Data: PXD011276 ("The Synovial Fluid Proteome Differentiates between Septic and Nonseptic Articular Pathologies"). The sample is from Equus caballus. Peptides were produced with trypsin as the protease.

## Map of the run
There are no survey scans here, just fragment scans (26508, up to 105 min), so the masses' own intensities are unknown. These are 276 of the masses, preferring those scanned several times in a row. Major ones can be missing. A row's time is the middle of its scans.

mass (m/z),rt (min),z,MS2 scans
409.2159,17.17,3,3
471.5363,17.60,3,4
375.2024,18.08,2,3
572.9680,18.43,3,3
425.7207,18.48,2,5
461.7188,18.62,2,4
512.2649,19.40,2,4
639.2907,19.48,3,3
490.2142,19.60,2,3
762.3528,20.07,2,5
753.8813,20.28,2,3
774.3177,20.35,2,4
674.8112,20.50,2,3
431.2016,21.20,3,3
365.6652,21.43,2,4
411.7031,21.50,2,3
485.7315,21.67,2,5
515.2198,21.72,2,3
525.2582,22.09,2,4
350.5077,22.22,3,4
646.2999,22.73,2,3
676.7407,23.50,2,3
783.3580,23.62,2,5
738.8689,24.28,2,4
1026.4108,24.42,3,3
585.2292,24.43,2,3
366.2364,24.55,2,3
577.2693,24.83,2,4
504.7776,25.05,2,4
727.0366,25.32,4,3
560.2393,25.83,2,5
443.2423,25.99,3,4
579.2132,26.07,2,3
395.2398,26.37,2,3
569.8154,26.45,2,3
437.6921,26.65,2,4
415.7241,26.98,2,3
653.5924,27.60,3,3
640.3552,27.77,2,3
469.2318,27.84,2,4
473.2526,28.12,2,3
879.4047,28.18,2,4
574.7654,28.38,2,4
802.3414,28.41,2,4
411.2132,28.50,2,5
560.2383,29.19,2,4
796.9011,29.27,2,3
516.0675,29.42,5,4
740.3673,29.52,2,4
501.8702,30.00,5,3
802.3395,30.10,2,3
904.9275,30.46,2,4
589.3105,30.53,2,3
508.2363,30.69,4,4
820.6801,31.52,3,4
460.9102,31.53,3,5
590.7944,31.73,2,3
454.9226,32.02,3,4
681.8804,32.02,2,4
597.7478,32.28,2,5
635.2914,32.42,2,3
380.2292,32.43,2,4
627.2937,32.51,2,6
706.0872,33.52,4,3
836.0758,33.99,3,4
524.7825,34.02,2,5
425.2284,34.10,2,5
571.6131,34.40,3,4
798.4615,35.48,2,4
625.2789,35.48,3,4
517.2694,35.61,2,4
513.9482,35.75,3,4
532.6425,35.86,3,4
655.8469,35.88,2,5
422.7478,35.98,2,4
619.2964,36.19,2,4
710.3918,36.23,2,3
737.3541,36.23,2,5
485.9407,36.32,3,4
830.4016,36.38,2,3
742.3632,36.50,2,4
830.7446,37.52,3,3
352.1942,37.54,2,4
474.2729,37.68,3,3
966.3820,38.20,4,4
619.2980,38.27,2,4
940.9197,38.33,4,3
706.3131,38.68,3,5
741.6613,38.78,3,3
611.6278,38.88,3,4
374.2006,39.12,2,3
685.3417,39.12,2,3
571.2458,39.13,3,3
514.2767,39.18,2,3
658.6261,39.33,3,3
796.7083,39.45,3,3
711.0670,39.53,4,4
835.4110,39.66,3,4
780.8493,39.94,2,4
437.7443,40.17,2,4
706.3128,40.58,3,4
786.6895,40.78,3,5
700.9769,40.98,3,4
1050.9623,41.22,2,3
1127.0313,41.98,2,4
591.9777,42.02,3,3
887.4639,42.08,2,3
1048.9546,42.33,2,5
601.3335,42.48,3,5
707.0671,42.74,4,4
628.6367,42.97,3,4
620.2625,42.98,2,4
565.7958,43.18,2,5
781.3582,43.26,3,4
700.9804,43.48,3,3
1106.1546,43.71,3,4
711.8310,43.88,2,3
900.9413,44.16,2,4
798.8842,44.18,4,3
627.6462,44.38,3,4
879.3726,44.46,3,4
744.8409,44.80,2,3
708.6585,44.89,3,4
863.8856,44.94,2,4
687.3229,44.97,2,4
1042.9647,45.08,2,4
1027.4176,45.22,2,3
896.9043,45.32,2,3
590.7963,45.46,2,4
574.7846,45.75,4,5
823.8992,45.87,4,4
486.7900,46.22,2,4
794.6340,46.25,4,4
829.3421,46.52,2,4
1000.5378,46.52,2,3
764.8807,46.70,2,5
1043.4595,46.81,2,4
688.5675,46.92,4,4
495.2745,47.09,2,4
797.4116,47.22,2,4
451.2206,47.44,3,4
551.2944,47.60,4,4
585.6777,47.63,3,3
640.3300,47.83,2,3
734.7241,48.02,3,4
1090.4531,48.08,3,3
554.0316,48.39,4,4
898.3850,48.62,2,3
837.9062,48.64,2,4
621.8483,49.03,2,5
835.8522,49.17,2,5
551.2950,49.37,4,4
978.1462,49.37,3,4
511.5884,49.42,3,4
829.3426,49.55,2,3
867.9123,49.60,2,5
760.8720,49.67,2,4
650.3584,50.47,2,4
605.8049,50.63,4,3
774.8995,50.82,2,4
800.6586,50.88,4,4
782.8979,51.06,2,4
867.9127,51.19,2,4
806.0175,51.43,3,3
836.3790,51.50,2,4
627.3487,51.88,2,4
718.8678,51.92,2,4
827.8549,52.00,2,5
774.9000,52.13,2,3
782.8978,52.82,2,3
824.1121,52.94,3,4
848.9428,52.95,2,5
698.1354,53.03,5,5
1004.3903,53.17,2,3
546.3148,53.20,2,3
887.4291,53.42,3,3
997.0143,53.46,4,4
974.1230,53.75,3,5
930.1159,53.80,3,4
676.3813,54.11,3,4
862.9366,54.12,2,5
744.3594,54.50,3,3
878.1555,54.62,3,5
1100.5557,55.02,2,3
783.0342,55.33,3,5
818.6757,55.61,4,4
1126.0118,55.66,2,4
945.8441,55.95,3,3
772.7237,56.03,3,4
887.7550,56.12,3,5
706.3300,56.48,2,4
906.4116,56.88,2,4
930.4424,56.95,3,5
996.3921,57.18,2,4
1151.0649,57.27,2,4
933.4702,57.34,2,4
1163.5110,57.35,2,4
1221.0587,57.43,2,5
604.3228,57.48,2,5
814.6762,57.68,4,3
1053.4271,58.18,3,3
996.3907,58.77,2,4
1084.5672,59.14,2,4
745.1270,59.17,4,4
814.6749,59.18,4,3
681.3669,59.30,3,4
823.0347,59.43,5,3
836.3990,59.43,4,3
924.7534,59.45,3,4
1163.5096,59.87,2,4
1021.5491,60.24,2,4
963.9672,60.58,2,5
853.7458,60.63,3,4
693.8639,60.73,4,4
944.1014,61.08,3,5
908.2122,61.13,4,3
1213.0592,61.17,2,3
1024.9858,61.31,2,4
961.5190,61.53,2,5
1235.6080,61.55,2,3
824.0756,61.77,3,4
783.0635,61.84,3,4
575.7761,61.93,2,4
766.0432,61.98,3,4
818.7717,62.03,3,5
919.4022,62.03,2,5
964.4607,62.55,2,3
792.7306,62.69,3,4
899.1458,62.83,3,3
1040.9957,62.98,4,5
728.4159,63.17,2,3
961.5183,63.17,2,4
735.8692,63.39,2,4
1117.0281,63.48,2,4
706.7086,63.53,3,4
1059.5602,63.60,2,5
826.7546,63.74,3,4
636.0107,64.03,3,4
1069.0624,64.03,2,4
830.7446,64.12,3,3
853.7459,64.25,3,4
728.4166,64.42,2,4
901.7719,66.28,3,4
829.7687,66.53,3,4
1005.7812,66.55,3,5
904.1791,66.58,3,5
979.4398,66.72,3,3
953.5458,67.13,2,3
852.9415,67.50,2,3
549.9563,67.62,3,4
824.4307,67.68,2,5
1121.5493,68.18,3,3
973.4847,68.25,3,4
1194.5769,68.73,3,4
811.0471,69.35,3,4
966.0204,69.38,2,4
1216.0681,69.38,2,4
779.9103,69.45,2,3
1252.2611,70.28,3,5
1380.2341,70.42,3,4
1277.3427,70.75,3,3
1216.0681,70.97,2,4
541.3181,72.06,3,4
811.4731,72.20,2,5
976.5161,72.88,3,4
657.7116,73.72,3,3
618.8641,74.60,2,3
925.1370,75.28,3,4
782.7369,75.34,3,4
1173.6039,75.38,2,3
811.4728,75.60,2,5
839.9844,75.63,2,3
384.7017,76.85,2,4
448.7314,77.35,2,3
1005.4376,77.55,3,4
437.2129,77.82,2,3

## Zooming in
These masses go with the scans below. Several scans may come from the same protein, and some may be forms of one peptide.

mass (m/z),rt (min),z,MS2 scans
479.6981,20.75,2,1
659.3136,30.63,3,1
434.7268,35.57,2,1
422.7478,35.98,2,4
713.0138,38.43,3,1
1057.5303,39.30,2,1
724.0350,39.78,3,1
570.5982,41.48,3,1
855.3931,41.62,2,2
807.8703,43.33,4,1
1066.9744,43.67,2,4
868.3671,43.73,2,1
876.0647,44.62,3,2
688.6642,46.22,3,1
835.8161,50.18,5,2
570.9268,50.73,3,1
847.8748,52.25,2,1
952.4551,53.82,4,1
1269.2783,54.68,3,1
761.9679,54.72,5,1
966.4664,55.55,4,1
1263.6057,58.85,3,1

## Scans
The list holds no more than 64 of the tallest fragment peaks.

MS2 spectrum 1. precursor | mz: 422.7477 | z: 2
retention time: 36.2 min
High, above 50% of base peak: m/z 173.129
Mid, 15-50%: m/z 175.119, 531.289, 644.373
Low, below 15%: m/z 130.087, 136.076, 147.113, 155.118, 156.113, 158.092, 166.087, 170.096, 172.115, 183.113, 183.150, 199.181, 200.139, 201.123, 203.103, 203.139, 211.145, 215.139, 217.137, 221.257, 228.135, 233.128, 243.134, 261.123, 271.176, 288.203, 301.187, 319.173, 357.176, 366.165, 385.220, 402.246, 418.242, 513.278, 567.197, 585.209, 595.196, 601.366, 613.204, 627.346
Top hit: SILENLR, near certain
Fragment assignments:
158.092 → y1-NH3
173.129 → a2
175.119 → y1
183.113 → b2-H2O
200.139 → int NL-CO
201.123 → b2
215.139 → int LE-CO
228.135 → int NL
243.134 → int LE
271.176 → y2-NH3
288.203 → y2
357.176 → int LEN
385.220 → y3-NH3
402.246 → y3
513.278 → y4-H2O
531.289 → y4
627.346 → y5-NH3
644.373 → y5

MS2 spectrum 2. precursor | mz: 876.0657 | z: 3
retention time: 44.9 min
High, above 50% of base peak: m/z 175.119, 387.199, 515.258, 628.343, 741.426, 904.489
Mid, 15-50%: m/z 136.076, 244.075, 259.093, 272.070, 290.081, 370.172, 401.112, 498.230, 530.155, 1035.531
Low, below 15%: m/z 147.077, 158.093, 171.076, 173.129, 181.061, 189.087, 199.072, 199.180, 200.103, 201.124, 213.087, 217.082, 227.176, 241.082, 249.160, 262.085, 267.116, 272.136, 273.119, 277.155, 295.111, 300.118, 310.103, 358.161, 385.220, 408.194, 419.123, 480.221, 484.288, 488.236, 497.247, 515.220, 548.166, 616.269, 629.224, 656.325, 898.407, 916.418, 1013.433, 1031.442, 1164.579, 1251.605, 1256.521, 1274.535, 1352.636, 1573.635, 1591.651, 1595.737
Top hit: EC(+57.02)EEVIRN(+0.98)GGETSEMYLIQPDR, near certain
Fragment assignments:
136.076 → immonium Y
158.093 → y1-NH3
171.076 → int TS-H2O
175.119 → y1
189.087 → int TS
199.072 → int SE-H2O
199.180 → int LI-CO
213.087 → int PD
217.082 → int SE
227.176 → int LI
241.082 → int EE-H2O
249.160 → int YL-CO
259.093 → int EE
262.085 → a2
267.116 → int MY-CO
272.070 → b2-H2O
272.136 → y2-H2O
273.119 → y2-NH3
277.155 → int YL
290.081 → b2
295.111 → int MY
358.161 → int EEV
370.172 → y3-NH3
385.220 → int IRN(+0.98)
387.199 → y3
401.112 → b3-H2O
408.194 → int MYL
419.123 → b3
484.288 → int VIRN(+0.98)
497.247 → y4-H2O
498.230 → y4-NH3
515.258 → y4
530.155 → b4-H2O
548.166 → b4
628.343 → y5
629.224 → b5-H2O
741.426 → y6
898.407 → b7-H2O
904.489 → y7
916.418 → b7
1013.433 → b8-H2O
1031.442 → b8
1035.531 → y8
1164.579 → y9
1251.605 → y10
1256.521 → b11-H2O
1274.535 → b11
1573.635 → b14-H2O
1591.651 → b14
1595.737 → y14

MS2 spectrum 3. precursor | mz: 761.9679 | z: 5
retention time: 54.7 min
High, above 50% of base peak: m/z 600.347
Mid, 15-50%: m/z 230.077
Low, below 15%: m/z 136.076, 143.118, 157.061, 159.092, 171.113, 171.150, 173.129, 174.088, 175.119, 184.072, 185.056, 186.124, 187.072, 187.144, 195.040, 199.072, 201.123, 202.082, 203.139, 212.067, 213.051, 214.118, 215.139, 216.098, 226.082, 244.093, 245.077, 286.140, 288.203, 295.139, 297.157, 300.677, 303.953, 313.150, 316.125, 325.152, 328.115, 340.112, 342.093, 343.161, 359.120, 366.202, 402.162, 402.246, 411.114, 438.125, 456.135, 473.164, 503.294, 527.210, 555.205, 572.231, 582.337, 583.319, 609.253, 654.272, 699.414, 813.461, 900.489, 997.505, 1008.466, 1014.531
Top hit: DNENVVGEYSSELEKHQLYIDETVNSNVPTNIR, very likely
Fragment assignments:
136.076 → immonium Y
173.129 → int TV-CO
175.119 → y1
186.124 → int NV-CO
187.072 → int GE
201.123 → int TV
202.082 → a2
212.067 → b2-H2O
213.051 → b2-NH3
214.118 → int NV
216.098 → int TN
226.082 → int NE-H2O
230.077 → b2
244.093 → int NE
245.077 → int DE
286.140 → int VGE
288.203 → y2
295.139 → int PTN-H2O
300.677 → y5++
313.150 → int PTN
316.125 → int NSN
325.152 → int ENV-H2O
342.093 → b3-NH3
343.161 → int ENV
359.120 → b3
402.246 → y3
456.135 → b4-NH3
473.164 → b4
503.294 → y4
555.205 → b5-NH3
572.231 → b5
582.337 → y5-H2O
583.319 → y5-NH3
600.347 → y5
654.272 → b6-NH3
699.414 → y6
813.461 → y7
900.489 → y8
997.505 → y9-NH3
1014.531 → y9

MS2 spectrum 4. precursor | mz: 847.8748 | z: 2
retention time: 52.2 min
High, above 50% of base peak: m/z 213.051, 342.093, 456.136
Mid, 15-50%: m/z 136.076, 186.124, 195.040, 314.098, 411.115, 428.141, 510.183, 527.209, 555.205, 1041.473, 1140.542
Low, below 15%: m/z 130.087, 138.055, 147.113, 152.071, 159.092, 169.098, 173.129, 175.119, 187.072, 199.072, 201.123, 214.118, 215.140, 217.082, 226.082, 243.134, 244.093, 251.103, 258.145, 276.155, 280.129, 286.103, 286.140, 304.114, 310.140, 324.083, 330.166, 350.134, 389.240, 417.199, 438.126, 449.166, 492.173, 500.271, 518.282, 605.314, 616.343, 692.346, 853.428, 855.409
Top hit: DN(-17.03)ENVVGEYSSELEK, likely
Fragment assignments:
130.087 → y1-NH3
136.076 → immonium Y
147.113 → y1
186.124 → int NV-CO
187.072 → int GE
195.040 → b2-H2O
199.072 → int SE-H2O
213.051 → b2
214.118 → int NV
215.140 → int EL-CO
217.082 → int SE
226.082 → int EN-H2O
243.134 → int EL
244.093 → int EN
251.103 → int YS
258.145 → y2-H2O
276.155 → y2
286.103 → int SSE-H2O
286.140 → int VGE
304.114 → int SSE
314.098 → a3
324.083 → b3-H2O
330.166 → int SEL
342.093 → b3
350.134 → int GEY
389.240 → y3
417.199 → int SSEL
428.141 → a4
438.126 → b4-H2O
456.136 → b4
500.271 → y4-H2O
518.282 → y4
527.209 → a5
555.205 → b5
605.314 → y5
692.346 → y6
855.409 → y7
1041.473 → y9
1140.542 → y10

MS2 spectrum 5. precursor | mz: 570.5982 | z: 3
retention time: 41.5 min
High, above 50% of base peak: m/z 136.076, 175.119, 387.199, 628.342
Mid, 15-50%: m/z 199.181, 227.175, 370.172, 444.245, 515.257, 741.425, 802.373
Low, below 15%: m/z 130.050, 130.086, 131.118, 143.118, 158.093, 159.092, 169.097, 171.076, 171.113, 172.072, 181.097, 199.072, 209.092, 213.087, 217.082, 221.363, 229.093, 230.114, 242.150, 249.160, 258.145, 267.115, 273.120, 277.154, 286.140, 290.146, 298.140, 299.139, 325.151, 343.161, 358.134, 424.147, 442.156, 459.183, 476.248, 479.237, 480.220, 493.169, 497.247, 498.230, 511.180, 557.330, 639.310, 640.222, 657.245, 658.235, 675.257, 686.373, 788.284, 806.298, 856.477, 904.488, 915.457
Compared with scan 2, this peptide measures about 916.40 Da lighter. Shared peaks include that scan's y1, y3, y4, y5, y6 and y7. Moved by the same mass: scan 2's b11 to 358.134 (b4 here), b14 to 675.257 (b7 here).
Top hit: NGGETSEMYLIQPDR, near certain
Fragment assignments:
136.076 → immonium Y
158.093 → y1-NH3
172.072 → b2
175.119 → y1
199.072 → int SE-H2O
199.181 → int LI-CO
213.087 → int PD
217.082 → int SE
227.175 → int LI
229.093 → b3
242.150 → int IQ
249.160 → int YL-CO
273.120 → y2-NH3
277.154 → int YL
290.146 → y2
358.134 → b4
370.172 → y3-NH3
387.199 → y3
442.156 → b5-NH3
459.183 → b5
497.247 → y4-H2O
498.230 → y4-NH3
515.257 → y4
628.342 → y5
657.245 → b7-H2O
658.235 → b7-NH3
675.257 → b7
741.425 → y6
788.284 → b8-H2O
806.298 → b8
904.488 → y7

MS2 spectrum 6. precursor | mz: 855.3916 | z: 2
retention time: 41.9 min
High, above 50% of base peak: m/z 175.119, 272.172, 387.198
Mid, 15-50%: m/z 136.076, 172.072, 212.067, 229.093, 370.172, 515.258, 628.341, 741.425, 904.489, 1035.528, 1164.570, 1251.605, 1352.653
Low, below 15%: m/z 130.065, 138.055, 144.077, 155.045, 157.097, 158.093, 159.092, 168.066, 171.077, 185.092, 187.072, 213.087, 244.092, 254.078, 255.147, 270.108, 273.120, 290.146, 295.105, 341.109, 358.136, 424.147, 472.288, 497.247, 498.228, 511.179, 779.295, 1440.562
The same neutral mass as scan 5, in a different charge state and at about the same time. The peaks in common include that scan's b4, y1, y2, y3, y4, y5, y6 and y7.
Top hit: NGGETSEMYLIQPDR, near certain
Fragment assignments:
136.076 → immonium Y
144.077 → a2
155.045 → b2-NH3
158.093 → y1-NH3
172.072 → b2
175.119 → y1
185.092 → int PD-CO
187.072 → int GE
212.067 → b3-NH3
213.087 → int PD
229.093 → b3
244.092 → int GGE
273.120 → y2-NH3
290.146 → y2
341.109 → b4-NH3
358.136 → b4
370.172 → y3-NH3
387.198 → y3
497.247 → y4-H2O
498.228 → y4-NH3
515.258 → y4
628.341 → y5
741.425 → y6
904.489 → y7
1035.528 → y8
1164.570 → y9
1251.605 → y10
1352.653 → y11

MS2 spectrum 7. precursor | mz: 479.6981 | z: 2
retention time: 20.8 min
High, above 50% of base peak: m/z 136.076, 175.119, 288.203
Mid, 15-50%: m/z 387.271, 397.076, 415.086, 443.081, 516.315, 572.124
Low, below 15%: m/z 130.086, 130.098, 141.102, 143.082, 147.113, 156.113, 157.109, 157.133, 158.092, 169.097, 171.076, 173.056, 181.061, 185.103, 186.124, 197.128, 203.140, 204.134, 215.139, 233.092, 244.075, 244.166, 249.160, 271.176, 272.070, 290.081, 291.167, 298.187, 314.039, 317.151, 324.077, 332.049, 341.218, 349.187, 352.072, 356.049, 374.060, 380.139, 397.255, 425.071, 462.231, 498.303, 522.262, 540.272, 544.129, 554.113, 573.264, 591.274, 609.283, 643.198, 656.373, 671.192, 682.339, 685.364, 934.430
Top hit: EC(+57.02)EEVIR plus an aluminium ion in place of three protons (+23.958 Da), site not determined, very likely
Fragment assignments:
157.109 → y1-H2O
158.092 → y1-NH3
175.119 → y1
271.176 → y2-NH3
272.070 → int C(+57.02)E-H2O
288.203 → y2
290.081 → int C(+57.02)E
314.039 → b2
387.271 → y3
415.086 → a3
425.071 → b3-H2O
443.081 → b3
498.303 → y4-H2O
516.315 → y4
544.129 → a4
554.113 → b4-H2O
572.124 → b4
643.198 → a5
671.192 → b5

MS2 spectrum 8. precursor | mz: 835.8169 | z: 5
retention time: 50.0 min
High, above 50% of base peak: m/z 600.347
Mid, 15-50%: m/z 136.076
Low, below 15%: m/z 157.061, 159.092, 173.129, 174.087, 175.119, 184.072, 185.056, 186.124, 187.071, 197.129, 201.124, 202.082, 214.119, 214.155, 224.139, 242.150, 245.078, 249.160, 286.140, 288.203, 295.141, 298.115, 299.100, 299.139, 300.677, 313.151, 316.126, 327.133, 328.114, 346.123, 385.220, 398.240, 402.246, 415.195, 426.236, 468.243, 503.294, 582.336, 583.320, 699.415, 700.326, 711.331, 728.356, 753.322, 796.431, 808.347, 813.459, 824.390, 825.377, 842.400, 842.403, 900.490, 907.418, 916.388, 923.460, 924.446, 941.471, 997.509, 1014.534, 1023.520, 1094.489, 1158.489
Relative to scan 3, the neutral mass is about 369.24 Da heavier. Shared peaks include that scan's y3, y4, y5, y5++, y6, y7, y8 and y9. Moved by the same mass: that scan's b3 to 728.356 (b6 here), b4 to 842.400 (b7 here), b5 to 941.471 (b8 here).
Top hit: QLKDNENVVGEYSSELEKHQLYIDETVNSNVPTNIR, very likely
Fragment assignments:
136.076 → immonium Y
173.129 → int TV-CO
174.087 → int NS-CO
175.119 → y1
184.072 → int NS-H2O
186.124 → int NV-CO
187.071 → int GE
197.129 → int VP
201.124 → int TV
202.082 → int NS
214.119 → int NV
214.155 → a2
224.139 → b2-H2O
242.150 → b2
245.078 → int DE
286.140 → int VGE
288.203 → y2
295.141 → int PTN-H2O
298.115 → int NSN-H2O
300.677 → y5++
313.151 → int PTN
316.126 → int NSN
328.114 → int DET-H2O
346.123 → int DET
385.220 → y3-NH3
402.246 → y3
415.195 → int VNSN
426.236 → int PTNI
468.243 → b4-NH3
503.294 → y4
582.336 → y5-H2O
583.320 → y5-NH3
600.347 → y5
699.415 → y6
711.331 → b6-NH3
728.356 → b6
796.431 → y7-NH3
813.459 → y7
824.390 → b7-H2O
825.377 → b7-NH3
842.400 → b7
900.490 → y8
923.460 → b8-H2O
924.446 → b8-NH3
941.471 → b8
997.509 → y9-NH3
1014.534 → y9
1023.520 → b9-NH3

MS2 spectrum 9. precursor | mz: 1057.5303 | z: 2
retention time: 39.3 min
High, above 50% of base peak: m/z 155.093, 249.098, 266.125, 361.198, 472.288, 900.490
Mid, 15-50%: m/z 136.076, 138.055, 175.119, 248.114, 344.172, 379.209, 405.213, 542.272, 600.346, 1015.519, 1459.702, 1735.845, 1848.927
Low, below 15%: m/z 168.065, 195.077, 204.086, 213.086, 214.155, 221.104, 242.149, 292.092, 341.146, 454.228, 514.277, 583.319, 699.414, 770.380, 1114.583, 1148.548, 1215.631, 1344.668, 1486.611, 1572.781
Compared with scan 3, the neutral mass is about 1691.76 Da lighter. The peaks in common include scan 3's y1, y5, y6 and y8.
Top hit: HQLYIDETVN(+0.98)SNVPTNIR, near certain
Fragment assignments:
136.076 → immonium Y
175.119 → y1
214.155 → int QL-CO
242.149 → int QL
248.114 → b2-H2O
249.098 → b2-NH3
266.125 → b2
361.198 → b3-H2O
379.209 → b3
405.213 → int QLY
514.277 → a4
542.272 → b4
583.319 → y5-NH3
600.346 → y5
699.414 → y6
770.380 → b6
900.490 → y8
1015.519 → y9
1114.583 → y10
1215.631 → y11
1344.668 → y12
1459.702 → y13
1572.781 → y14
1735.845 → y15
1848.927 → y16

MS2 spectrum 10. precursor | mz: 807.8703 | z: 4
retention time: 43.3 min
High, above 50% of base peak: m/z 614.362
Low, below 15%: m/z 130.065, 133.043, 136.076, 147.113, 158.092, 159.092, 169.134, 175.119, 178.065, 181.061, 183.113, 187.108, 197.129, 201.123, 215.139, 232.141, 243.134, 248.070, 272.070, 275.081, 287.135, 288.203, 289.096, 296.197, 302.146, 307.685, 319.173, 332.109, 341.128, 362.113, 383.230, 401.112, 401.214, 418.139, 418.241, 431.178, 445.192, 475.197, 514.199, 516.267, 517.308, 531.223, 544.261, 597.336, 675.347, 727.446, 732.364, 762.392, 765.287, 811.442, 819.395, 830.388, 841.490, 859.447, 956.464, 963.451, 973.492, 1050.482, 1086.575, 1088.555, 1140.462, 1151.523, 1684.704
Top hit: LESDVSAQMEYC(+57.02)RNPC(+57.02)TVSC(+57.02)NIPVVSGR, very likely
Fragment assignments:
133.043 → immonium C(cam)
136.076 → immonium Y
158.092 → y1-NH3
169.134 → int PV-CO
175.119 → y1
183.113 → int TV-H2O
187.108 → int VS
197.129 → int PV
201.123 → int TV
215.139 → a2
232.141 → y2
243.134 → b2
248.070 → int SC(+57.02)
275.081 → int C(+57.02)N
287.135 → int SAQ
296.197 → int PVV
302.146 → y3-NH3
307.685 → y6++
319.173 → y3
332.109 → int ESD
362.113 → int SC(+57.02)N
383.230 → int PVVS
401.214 → y4-NH3
418.241 → y4
431.178 → int ESDV
445.192 → b4
475.197 → int SC(+57.02)NI
516.267 → a5
517.308 → y5
544.261 → b5
597.336 → y6-NH3
614.362 → y6
727.446 → y7
830.388 → b8
841.490 → y8
1088.555 → y10

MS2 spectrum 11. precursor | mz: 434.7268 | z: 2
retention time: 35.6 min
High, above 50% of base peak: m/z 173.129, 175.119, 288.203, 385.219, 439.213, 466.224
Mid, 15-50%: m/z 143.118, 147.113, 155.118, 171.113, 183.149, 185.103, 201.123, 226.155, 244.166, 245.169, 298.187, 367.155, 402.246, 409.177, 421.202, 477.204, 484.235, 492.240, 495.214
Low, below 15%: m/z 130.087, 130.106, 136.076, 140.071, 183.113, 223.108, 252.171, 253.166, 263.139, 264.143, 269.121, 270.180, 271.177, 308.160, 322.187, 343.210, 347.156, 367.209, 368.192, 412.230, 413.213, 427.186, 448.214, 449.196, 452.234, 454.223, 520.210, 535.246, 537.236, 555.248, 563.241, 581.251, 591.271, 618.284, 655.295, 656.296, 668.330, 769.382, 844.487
Compared with scan 1, the neutral mass is about 23.96 Da heavier. Shared peaks include that scan's b2, y1, y2 and y3. Moved by the same mass: scan 1's y4 to 555.248, y5 to 668.330.
Top hit: SILENLR with an aluminium ion in place of three protons (+23.958 Da) (unlocalised), very likely
Fragment assignments:
173.129 → a2
175.119 → y1
183.113 → b2-H2O
201.123 → b2
269.121 → y4-H2O++
271.177 → y2-NH3
288.203 → y2
385.219 → y3-NH3
402.246 → y3
449.196 → b4-H2O
537.236 → y4-H2O
555.248 → y4
563.241 → b5-H2O
581.251 → b5
668.330 → y5

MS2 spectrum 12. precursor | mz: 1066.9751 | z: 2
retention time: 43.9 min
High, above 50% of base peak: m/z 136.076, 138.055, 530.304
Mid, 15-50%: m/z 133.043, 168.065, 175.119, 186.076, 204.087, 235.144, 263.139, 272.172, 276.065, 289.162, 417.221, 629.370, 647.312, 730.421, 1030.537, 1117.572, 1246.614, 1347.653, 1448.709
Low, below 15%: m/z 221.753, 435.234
Top hit: VYC(+57.02)DM(+15.99)TTESGGWTVIQNR, near certain
Fragment assignments:
133.043 → immonium C(cam)
136.076 → immonium Y
175.119 → y1
235.144 → a2
263.139 → b2
276.065 → int C(+57.02)D
289.162 → y2
417.221 → y3
530.304 → y4
629.370 → y5
730.421 → y6
1030.537 → y9
1117.572 → y10
1246.614 → y11
1347.653 → y12
1448.709 → y13

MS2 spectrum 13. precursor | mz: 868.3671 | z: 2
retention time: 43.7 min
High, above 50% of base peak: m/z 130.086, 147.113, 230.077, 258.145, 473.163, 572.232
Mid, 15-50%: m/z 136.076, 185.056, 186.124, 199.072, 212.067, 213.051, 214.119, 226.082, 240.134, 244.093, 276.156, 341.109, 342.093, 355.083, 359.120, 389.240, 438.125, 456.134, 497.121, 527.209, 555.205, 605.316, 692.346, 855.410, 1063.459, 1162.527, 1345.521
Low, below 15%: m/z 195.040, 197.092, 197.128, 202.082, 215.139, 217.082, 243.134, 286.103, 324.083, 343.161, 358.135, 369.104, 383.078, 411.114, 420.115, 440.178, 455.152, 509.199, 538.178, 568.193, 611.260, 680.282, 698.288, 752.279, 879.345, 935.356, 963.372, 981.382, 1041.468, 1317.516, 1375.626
Top hit: DNENVVGEYSSELEK and an aluminium ion in place of three protons (+23.958 Da), position not fixed by the fragments, very likely
Fragment assignments:
130.086 → y1-NH3
136.076 → immonium Y
147.113 → y1
186.124 → int NV-CO
199.072 → int SE-H2O
202.082 → a2
212.067 → b2-H2O
213.051 → b2-NH3
214.119 → int NV
215.139 → int EL-CO
217.082 → int SE
230.077 → b2
243.134 → int EL
258.145 → y2-H2O
276.156 → y2
355.083 → a3
383.078 → b3
389.240 → y3
497.121 → b4
605.316 → y5
692.346 → y6
752.279 → b7
855.410 → y7
1041.468 → y9

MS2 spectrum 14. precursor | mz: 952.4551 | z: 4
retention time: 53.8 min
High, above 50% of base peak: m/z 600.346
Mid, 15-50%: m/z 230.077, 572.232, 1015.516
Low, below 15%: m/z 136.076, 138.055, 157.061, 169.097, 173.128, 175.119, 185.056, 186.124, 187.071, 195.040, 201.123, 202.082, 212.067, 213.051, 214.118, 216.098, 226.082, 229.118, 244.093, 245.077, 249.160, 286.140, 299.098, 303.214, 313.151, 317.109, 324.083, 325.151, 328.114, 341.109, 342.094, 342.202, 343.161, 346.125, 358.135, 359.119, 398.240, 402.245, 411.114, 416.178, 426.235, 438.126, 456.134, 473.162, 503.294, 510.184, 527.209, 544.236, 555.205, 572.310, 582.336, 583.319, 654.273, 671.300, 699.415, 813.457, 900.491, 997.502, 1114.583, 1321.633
Relative to scan 3, this peptide measures about 0.99 Da heavier. Shared peaks include scan 3's b5, y1, y3, y4, y5, y6, y7 and y8. Shifted by that mass: that scan's y9 to 1015.516.
Top hit: DNENVVGEYSSELEKHQLYIDETVN(+0.98)SNVPTNIR, very likely
Fragment assignments:
136.076 → immonium Y
173.128 → int TV-CO
175.119 → y1
186.124 → int NV-CO
187.071 → int GE
201.123 → int TV
202.082 → a2
212.067 → b2-H2O
213.051 → b2-NH3
214.118 → int NV
216.098 → int TN
226.082 → int NE-H2O
229.118 → int ID
230.077 → b2
244.093 → int NE
245.077 → int DE
286.140 → int VGE
299.098 → int N(+0.98)SN-H2O
313.151 → int PTN
317.109 → int N(+0.98)SN
325.151 → int ENV-H2O
328.114 → int DET-H2O
341.109 → b3-H2O
342.094 → b3-NH3
343.161 → int ENV
346.125 → int DET
358.135 → int NEN
359.119 → b3
402.245 → y3
416.178 → int VN(+0.98)SN
426.235 → int PTNI
456.134 → b4-NH3
473.162 → b4
503.294 → y4
544.236 → a5
555.205 → b5-NH3
572.232 → b5
582.336 → y5-H2O
583.319 → y5-NH3
600.346 → y5
654.273 → b6-NH3
671.300 → b6
699.415 → y6
813.457 → y7
900.491 → y8
997.502 → y9-H2O
1015.516 → y9
1114.583 → y10

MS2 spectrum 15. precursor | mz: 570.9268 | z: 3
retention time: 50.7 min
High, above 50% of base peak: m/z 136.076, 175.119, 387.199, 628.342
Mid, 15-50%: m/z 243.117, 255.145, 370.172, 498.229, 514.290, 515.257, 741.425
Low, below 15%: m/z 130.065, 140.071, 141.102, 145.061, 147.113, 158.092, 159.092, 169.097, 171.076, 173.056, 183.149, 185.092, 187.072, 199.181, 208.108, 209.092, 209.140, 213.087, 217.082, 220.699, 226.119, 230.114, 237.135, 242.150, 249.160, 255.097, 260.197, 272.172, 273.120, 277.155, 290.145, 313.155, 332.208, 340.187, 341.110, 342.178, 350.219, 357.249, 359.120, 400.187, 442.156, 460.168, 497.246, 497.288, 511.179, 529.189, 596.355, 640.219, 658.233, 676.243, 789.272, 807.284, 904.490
Relative to scan 5, the neutral mass is about 0.99 Da heavier. Recurring here: scan 5's y1, y2, y3, y4, y5, y6 and y7. Moved by the same mass: scan 5's b2 to 173.056, b4 to 359.120, b5 to 460.168, b7 to 676.243, b8 to 807.284.
Top hit: N(+0.98)GGETSEMYLIQPDR, near certain
Fragment assignments:
136.076 → immonium Y
145.061 → a2
158.092 → y1-NH3
173.056 → b2
175.119 → y1
185.092 → int PD-CO
187.072 → int GE
213.087 → int PD
217.082 → int SE
226.119 → int QP
242.150 → int IQ
249.160 → int YL-CO
273.120 → y2-NH3
277.155 → int YL
290.145 → y2
341.110 → b4-H2O
359.120 → b4
370.172 → y3-NH3
387.199 → y3
442.156 → b5-H2O
460.168 → b5
497.246 → y4-H2O
498.229 → y4-NH3
515.257 → y4
529.189 → b6-H2O
628.342 → y5
658.233 → b7-H2O
676.243 → b7
741.425 → y6
789.272 → b8-H2O
807.284 → b8
904.490 → y7

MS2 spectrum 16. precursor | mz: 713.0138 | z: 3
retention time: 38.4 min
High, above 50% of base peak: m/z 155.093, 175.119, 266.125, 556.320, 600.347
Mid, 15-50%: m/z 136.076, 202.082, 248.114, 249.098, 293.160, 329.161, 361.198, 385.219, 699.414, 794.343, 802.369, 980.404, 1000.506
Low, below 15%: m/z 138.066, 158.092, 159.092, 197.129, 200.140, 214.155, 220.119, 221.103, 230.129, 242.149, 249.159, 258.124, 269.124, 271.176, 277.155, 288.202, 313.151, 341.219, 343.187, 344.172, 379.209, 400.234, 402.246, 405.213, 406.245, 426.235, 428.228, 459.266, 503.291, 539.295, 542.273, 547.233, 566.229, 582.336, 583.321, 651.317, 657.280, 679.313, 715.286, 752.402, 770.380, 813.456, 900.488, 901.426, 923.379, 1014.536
Relative to scan 9, the neutral mass is about 22.97 Da heavier. The peaks in common include scan 9's b2, b3, b4, y1, y5, y6 and y8.
Top hit: HQLYIDETVNSNVPTNIR + an aluminium ion in place of three protons (+23.958 Da) (site open), very likely
Fragment assignments:
136.076 → immonium Y
158.092 → y1-NH3
175.119 → y1
197.129 → int VP
202.082 → int NS
214.155 → int QL-CO
242.149 → int QL
248.114 → b2-H2O
249.098 → b2-NH3
249.159 → int LY-CO
266.125 → b2
271.176 → y2-NH3
277.155 → int LY
288.202 → y2
313.151 → int PTN
361.198 → b3-H2O
379.209 → b3
385.219 → y3-NH3
402.246 → y3
405.213 → int QLY
426.235 → int PTNI
503.291 → y4
542.273 → b4
582.336 → y5-H2O
583.321 → y5-NH3
600.347 → y5
699.414 → y6
794.343 → b6
813.456 → y7
900.488 → y8
923.379 → b7
1014.536 → y9

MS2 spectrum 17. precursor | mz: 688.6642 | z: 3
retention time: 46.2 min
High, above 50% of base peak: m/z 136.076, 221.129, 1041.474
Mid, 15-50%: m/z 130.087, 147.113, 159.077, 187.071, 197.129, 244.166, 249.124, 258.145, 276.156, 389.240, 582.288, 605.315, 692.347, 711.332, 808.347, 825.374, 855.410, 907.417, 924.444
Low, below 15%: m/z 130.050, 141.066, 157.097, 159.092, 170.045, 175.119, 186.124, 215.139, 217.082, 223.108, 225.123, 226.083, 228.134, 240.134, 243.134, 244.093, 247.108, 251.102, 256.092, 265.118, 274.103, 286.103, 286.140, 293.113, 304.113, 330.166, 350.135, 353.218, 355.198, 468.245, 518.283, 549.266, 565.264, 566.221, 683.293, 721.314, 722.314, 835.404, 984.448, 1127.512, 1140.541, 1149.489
Compared with scan 13, this peptide measures about 328.25 Da heavier. Recurring here: scan 13's y1, y2, y3, y5, y6, y7 and y9. Moved by the same mass: scan 13's b3 to 711.332 (b6 here), b4 to 825.374 (b7 here).
Top hit: (-17.03)-QLKDNENVVGEYSSELEK, near certain
Fragment assignments:
130.087 → y1-NH3
136.076 → immonium Y
147.113 → y1
157.097 → int VG
159.077 → int GE-CO
187.071 → int GE
197.129 → a2
215.139 → int EL-CO
217.082 → int SE
223.108 → int YS-CO
225.123 → b2
226.083 → int NE-H2O
243.134 → int EL
244.093 → int NE
251.102 → int YS
258.145 → y2-H2O
265.118 → int EY-CO
276.156 → y2
286.103 → int SSE-H2O
286.140 → int VGE
293.113 → int EY
304.113 → int SSE
330.166 → int SEL
350.135 → int GEY
353.218 → b3
389.240 → y3
468.245 → b4
518.283 → y4
565.264 → b5-NH3
582.288 → b5
605.315 → y5
692.347 → y6
711.332 → b6
808.347 → b7-NH3
825.374 → b7
855.410 → y7
907.417 → b8-NH3
924.444 → b8
984.448 → y8
1041.474 → y9
1140.541 → y10

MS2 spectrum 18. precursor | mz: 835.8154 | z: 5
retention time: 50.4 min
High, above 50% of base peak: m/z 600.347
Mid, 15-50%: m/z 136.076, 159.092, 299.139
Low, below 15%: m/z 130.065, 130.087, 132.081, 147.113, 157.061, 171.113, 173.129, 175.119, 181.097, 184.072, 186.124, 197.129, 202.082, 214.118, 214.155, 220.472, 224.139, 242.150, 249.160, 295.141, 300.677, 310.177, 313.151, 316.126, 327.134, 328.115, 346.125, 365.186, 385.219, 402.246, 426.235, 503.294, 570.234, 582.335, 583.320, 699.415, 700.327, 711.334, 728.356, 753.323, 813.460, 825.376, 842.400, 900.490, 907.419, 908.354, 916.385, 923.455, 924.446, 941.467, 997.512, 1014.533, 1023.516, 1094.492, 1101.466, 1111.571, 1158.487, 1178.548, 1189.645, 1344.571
The same precursor as scan 8 and at about the same time. Shared peaks include that scan's y3, y4, y5, y5++, y6, y7, y8 and y9.
Top hit: QLKDNENVVGEYSSELEKHQLYIDETVNSNVPTNIR, very likely
Fragment assignments:
136.076 → immonium Y
175.119 → y1
184.072 → int NS-H2O
186.124 → int NV-CO
197.129 → int VP
202.082 → int NS
214.118 → int NV
214.155 → a2
224.139 → b2-H2O
242.150 → b2
295.141 → int PTN-H2O
300.677 → y5++
313.151 → int PTN
316.126 → int NSN
328.115 → int DET-H2O
346.125 → int DET
385.219 → y3-NH3
402.246 → y3
426.235 → int PTNI
503.294 → y4
582.335 → y5-H2O
583.320 → y5-NH3
600.347 → y5
699.415 → y6
711.334 → b6-NH3
728.356 → b6
813.460 → y7
825.376 → b7-NH3
842.400 → b7
900.490 → y8
923.455 → b8-H2O
924.446 → b8-NH3
941.467 → b8
997.512 → y9-NH3
1014.533 → y9
1023.516 → b9-NH3
Likely interfering peptide: YYWGGQYSWDM(+15.99)AK/2 at m/z 835.85, with y1 147.113, b2 327.134, y3 365.186, b4 570.234, y6 753.323, y7 916.385, y9 1101.466, y10 1158.487, y11 1344.571

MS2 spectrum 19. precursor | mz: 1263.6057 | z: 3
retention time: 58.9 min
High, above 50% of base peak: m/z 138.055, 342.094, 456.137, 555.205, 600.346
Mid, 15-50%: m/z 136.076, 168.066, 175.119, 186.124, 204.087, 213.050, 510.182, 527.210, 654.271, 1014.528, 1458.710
Top hit: DN(-17.03)ENVVGEYSSELEKHQLYIDETVNSNVPTNIR, long shot
Fragment assignments:
136.076 → immonium Y
175.119 → y1
213.050 → b2
342.094 → b3
456.137 → b4
527.210 → a5
555.205 → b5
600.346 → y5
654.271 → b6
1014.528 → y9
1458.710 → y13

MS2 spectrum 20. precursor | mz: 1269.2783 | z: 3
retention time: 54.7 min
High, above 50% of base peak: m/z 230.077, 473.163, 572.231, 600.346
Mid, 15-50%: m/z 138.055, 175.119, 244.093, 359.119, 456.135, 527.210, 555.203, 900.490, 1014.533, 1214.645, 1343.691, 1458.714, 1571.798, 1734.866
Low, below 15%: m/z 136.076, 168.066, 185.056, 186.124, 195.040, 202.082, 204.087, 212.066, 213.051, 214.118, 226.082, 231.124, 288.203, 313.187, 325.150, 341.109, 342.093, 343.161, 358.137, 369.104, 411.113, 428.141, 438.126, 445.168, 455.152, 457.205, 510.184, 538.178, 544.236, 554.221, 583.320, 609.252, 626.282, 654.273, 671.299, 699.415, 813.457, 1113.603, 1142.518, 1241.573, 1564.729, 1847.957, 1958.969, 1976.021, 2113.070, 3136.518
The same neutral mass as scan 3, at another charge and at about the same time. Recurring here: that scan's b5, y1, y2, y5, y6, y7, y8 and y9.
Top hit: DNENVVGEYSSELEKHQLYIDETVNSNVPTNIR, near certain
Fragment assignments:
136.076 → immonium Y
175.119 → y1
186.124 → int NV-CO
202.082 → a2
212.066 → b2-H2O
213.051 → b2-NH3
214.118 → int NV
226.082 → int NE-H2O
230.077 → b2
244.093 → int NE
288.203 → y2
313.187 → int NVV
325.150 → int ENV-H2O
341.109 → b3-H2O
342.093 → b3-NH3
343.161 → int ENV
358.137 → int NEN
359.119 → b3
445.168 → a4
455.152 → b4-H2O
456.135 → b4-NH3
457.205 → int NENV
473.163 → b4
544.236 → a5
554.221 → b5-H2O
555.203 → b5-NH3
572.231 → b5
583.320 → y5-NH3
600.346 → y5
654.273 → b6-NH3
671.299 → b6
699.415 → y6
813.457 → y7
900.490 → y8
1014.533 → y9
1113.603 → y10
1214.645 → y11
1343.691 → y12
1458.714 → y13
1571.798 → y14
1734.866 → y15
1847.957 → y16
1958.969 → y17-NH3
1976.021 → y17
2113.070 → y18

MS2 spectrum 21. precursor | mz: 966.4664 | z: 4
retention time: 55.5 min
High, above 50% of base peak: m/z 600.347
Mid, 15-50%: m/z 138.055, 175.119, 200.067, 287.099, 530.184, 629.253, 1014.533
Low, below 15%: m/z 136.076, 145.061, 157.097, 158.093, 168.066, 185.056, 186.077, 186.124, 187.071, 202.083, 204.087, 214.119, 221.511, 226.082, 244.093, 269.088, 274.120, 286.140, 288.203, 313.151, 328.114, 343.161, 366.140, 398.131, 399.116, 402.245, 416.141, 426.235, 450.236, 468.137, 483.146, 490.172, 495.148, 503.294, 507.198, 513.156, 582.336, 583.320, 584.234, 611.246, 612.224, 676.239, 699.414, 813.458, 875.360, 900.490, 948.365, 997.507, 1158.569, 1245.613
Top hit: (+57.02)-DNENVVGEYSSELEKHQLYIDETVNSNVPTNIR, toss-up
Fragment assignments:
136.076 → immonium Y
145.061 → a1
157.097 → int VG
158.093 → y1-NH3
175.119 → y1
186.124 → int NV-CO
187.071 → int GE
202.083 → int NS
214.119 → int NV
226.082 → int NE-H2O
244.093 → int NE
269.088 → b2-H2O
286.140 → int VGE
287.099 → b2
288.203 → y2
313.151 → int PTN
343.161 → int ENV
398.131 → b3-H2O
399.116 → b3-NH3
402.245 → y3
416.141 → b3
426.235 → int PTNI
503.294 → y4
513.156 → b4-NH3
530.184 → b4
582.336 → y5-H2O
583.320 → y5-NH3
600.347 → y5
611.246 → b5-H2O
612.224 → b5-NH3
629.253 → b5
699.414 → y6
813.458 → y7
900.490 → y8
997.507 → y9-NH3
1014.533 → y9

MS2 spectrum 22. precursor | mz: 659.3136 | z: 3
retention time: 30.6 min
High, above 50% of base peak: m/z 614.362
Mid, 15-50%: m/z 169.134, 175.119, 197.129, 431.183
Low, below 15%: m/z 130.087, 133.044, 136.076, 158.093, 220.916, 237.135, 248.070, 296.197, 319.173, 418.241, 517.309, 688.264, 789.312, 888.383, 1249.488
Against scan 10, the neutral mass is about 1252.53 Da lighter. The peaks in common include scan 10's y1, y3, y4, y5 and y6.
Top hit: C(+57.02)RNPC(+57.02)TVSC(+57.02)NIPVVSGR, near certain
Fragment assignments:
133.044 → a1
158.093 → y1-NH3
169.134 → int PV-CO
175.119 → y1
197.129 → int PV
248.070 → int SC(+57.02)
296.197 → int PVV
319.173 → y3
418.241 → y4
431.183 → b3
517.309 → y5
614.362 → y6
688.264 → b5
789.312 → b6
888.383 → b7
1249.488 → b10

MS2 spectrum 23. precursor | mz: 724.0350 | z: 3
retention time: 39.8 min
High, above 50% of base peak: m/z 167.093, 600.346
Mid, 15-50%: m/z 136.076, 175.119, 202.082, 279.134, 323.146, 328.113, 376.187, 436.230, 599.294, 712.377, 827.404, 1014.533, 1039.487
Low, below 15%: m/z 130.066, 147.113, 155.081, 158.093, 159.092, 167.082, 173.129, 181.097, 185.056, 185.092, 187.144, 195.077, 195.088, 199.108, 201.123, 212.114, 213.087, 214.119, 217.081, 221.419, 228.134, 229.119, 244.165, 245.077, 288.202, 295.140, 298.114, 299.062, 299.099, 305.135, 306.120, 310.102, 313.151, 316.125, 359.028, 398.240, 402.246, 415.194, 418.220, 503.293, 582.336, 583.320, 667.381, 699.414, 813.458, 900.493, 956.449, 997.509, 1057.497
Against scan 16, this peptide measures about 33.06 Da heavier. Shared peaks include that scan's y2, y3, y4, y5, y6, y7, y8 and y9. Shifted by that mass: that scan's b6 to 827.404, b7 to 956.449.
Top hit: (+57.02)-HQLYIDETVNSNVPTNIR, likely; else H(+57.02)QLYIDETVNSNVPTNIR, long shot
Fragment assignments, assuming the first:
136.076 → immonium Y
158.093 → y1-NH3
167.093 → a1
173.129 → int TV-CO
175.119 → y1
181.097 → int PT-H2O
195.088 → b1
199.108 → int PT
201.123 → int TV
202.082 → int NS
214.119 → int VN
217.081 → int DE-CO
228.134 → int NI
229.119 → int ID
245.077 → int DE
288.202 → y2
295.140 → int PTN-H2O
298.114 → int NSN-H2O
305.135 → b2-H2O
306.120 → b2-NH3
313.151 → int PTN
316.125 → int NSN
323.146 → b2
402.246 → y3
415.194 → int VNSN
418.220 → b3-H2O
436.230 → b3
503.293 → y4
582.336 → y5-H2O
583.320 → y5-NH3
599.294 → b4
600.346 → y5
699.414 → y6
712.377 → b5
813.458 → y7
827.404 → b6
900.493 → y8
956.449 → b7
997.509 → y9-NH3
1014.533 → y9
1039.487 → b8-H2O
1057.497 → b8

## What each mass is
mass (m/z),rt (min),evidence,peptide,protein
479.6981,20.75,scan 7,EC(+57.02)EEVIR + an aluminium ion in place of three protons (+23.958 Da) (site open),FGB
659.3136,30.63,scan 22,C(+57.02)RNPC(+57.02)TVSC(+57.02)NIPVVSGR,FGB
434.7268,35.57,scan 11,SILENLR + an aluminium ion in place of three protons (+23.958 Da) (site open),FGB
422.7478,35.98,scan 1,SILENLR,FGB
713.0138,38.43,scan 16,"HQLYIDETVNSNVPTNIR plus an aluminium ion in place of three protons (+23.958 Da), site not determined",FGB
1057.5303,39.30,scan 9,HQLYIDETVN(+0.98)SNVPTNIR,FGB
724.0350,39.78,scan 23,(+57.02)-HQLYIDETVNSNVPTNIR (site uncertain),FGB
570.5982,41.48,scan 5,NGGETSEMYLIQPDR,FGB
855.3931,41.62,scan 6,NGGETSEMYLIQPDR,FGB
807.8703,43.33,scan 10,LESDVSAQMEYC(+57.02)RNPC(+57.02)TVSC(+57.02)NIPVVSGR,FGB
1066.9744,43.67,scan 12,VYC(+57.02)DM(+15.99)TTESGGWTVIQNR,FGB
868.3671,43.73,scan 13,DNENVVGEYSSELEK with an aluminium ion in place of three protons (+23.958 Da) (unlocalised),FGB
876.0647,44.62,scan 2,EC(+57.02)EEVIRN(+0.98)GGETSEMYLIQPDR,FGB
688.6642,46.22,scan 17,(-17.03)-QLKDNENVVGEYSSELEK,FGB
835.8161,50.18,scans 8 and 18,QLKDNENVVGEYSSELEKHQLYIDETVNSNVPTNIR,FGB
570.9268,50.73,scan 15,N(+0.98)GGETSEMYLIQPDR,FGB
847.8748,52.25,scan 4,DN(-17.03)ENVVGEYSSELEK (uncertain),"FGB, if the peptide is right"
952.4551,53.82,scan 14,DNENVVGEYSSELEKHQLYIDETVN(+0.98)SNVPTNIR,FGB
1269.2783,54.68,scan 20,DNENVVGEYSSELEKHQLYIDETVNSNVPTNIR,FGB
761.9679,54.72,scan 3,DNENVVGEYSSELEKHQLYIDETVNSNVPTNIR,FGB
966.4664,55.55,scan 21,(+57.02)-DNENVVGEYSSELEKHQLYIDETVNSNVPTNIR (only a guess),"FGB, if the peptide is right"
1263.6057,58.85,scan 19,DN(-17.03)ENVVGEYSSELEKHQLYIDETVNSNVPTNIR (only a guess),"FGB, if the peptide is right"

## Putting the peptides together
- Scans 1, 2, 3, 5, 6, 7, 8, 9, 10, 11, 12, 13, 14, 15, 16, 17, 18, 20, 22 and 23: 12 peptides of Fibrinogen beta chain (FGB, F6PH38). These scans cover residues 165-200, 204-210, 216-265 and 272-289 of its 495 residues. Scans 4, 19 and 21 may belong here too.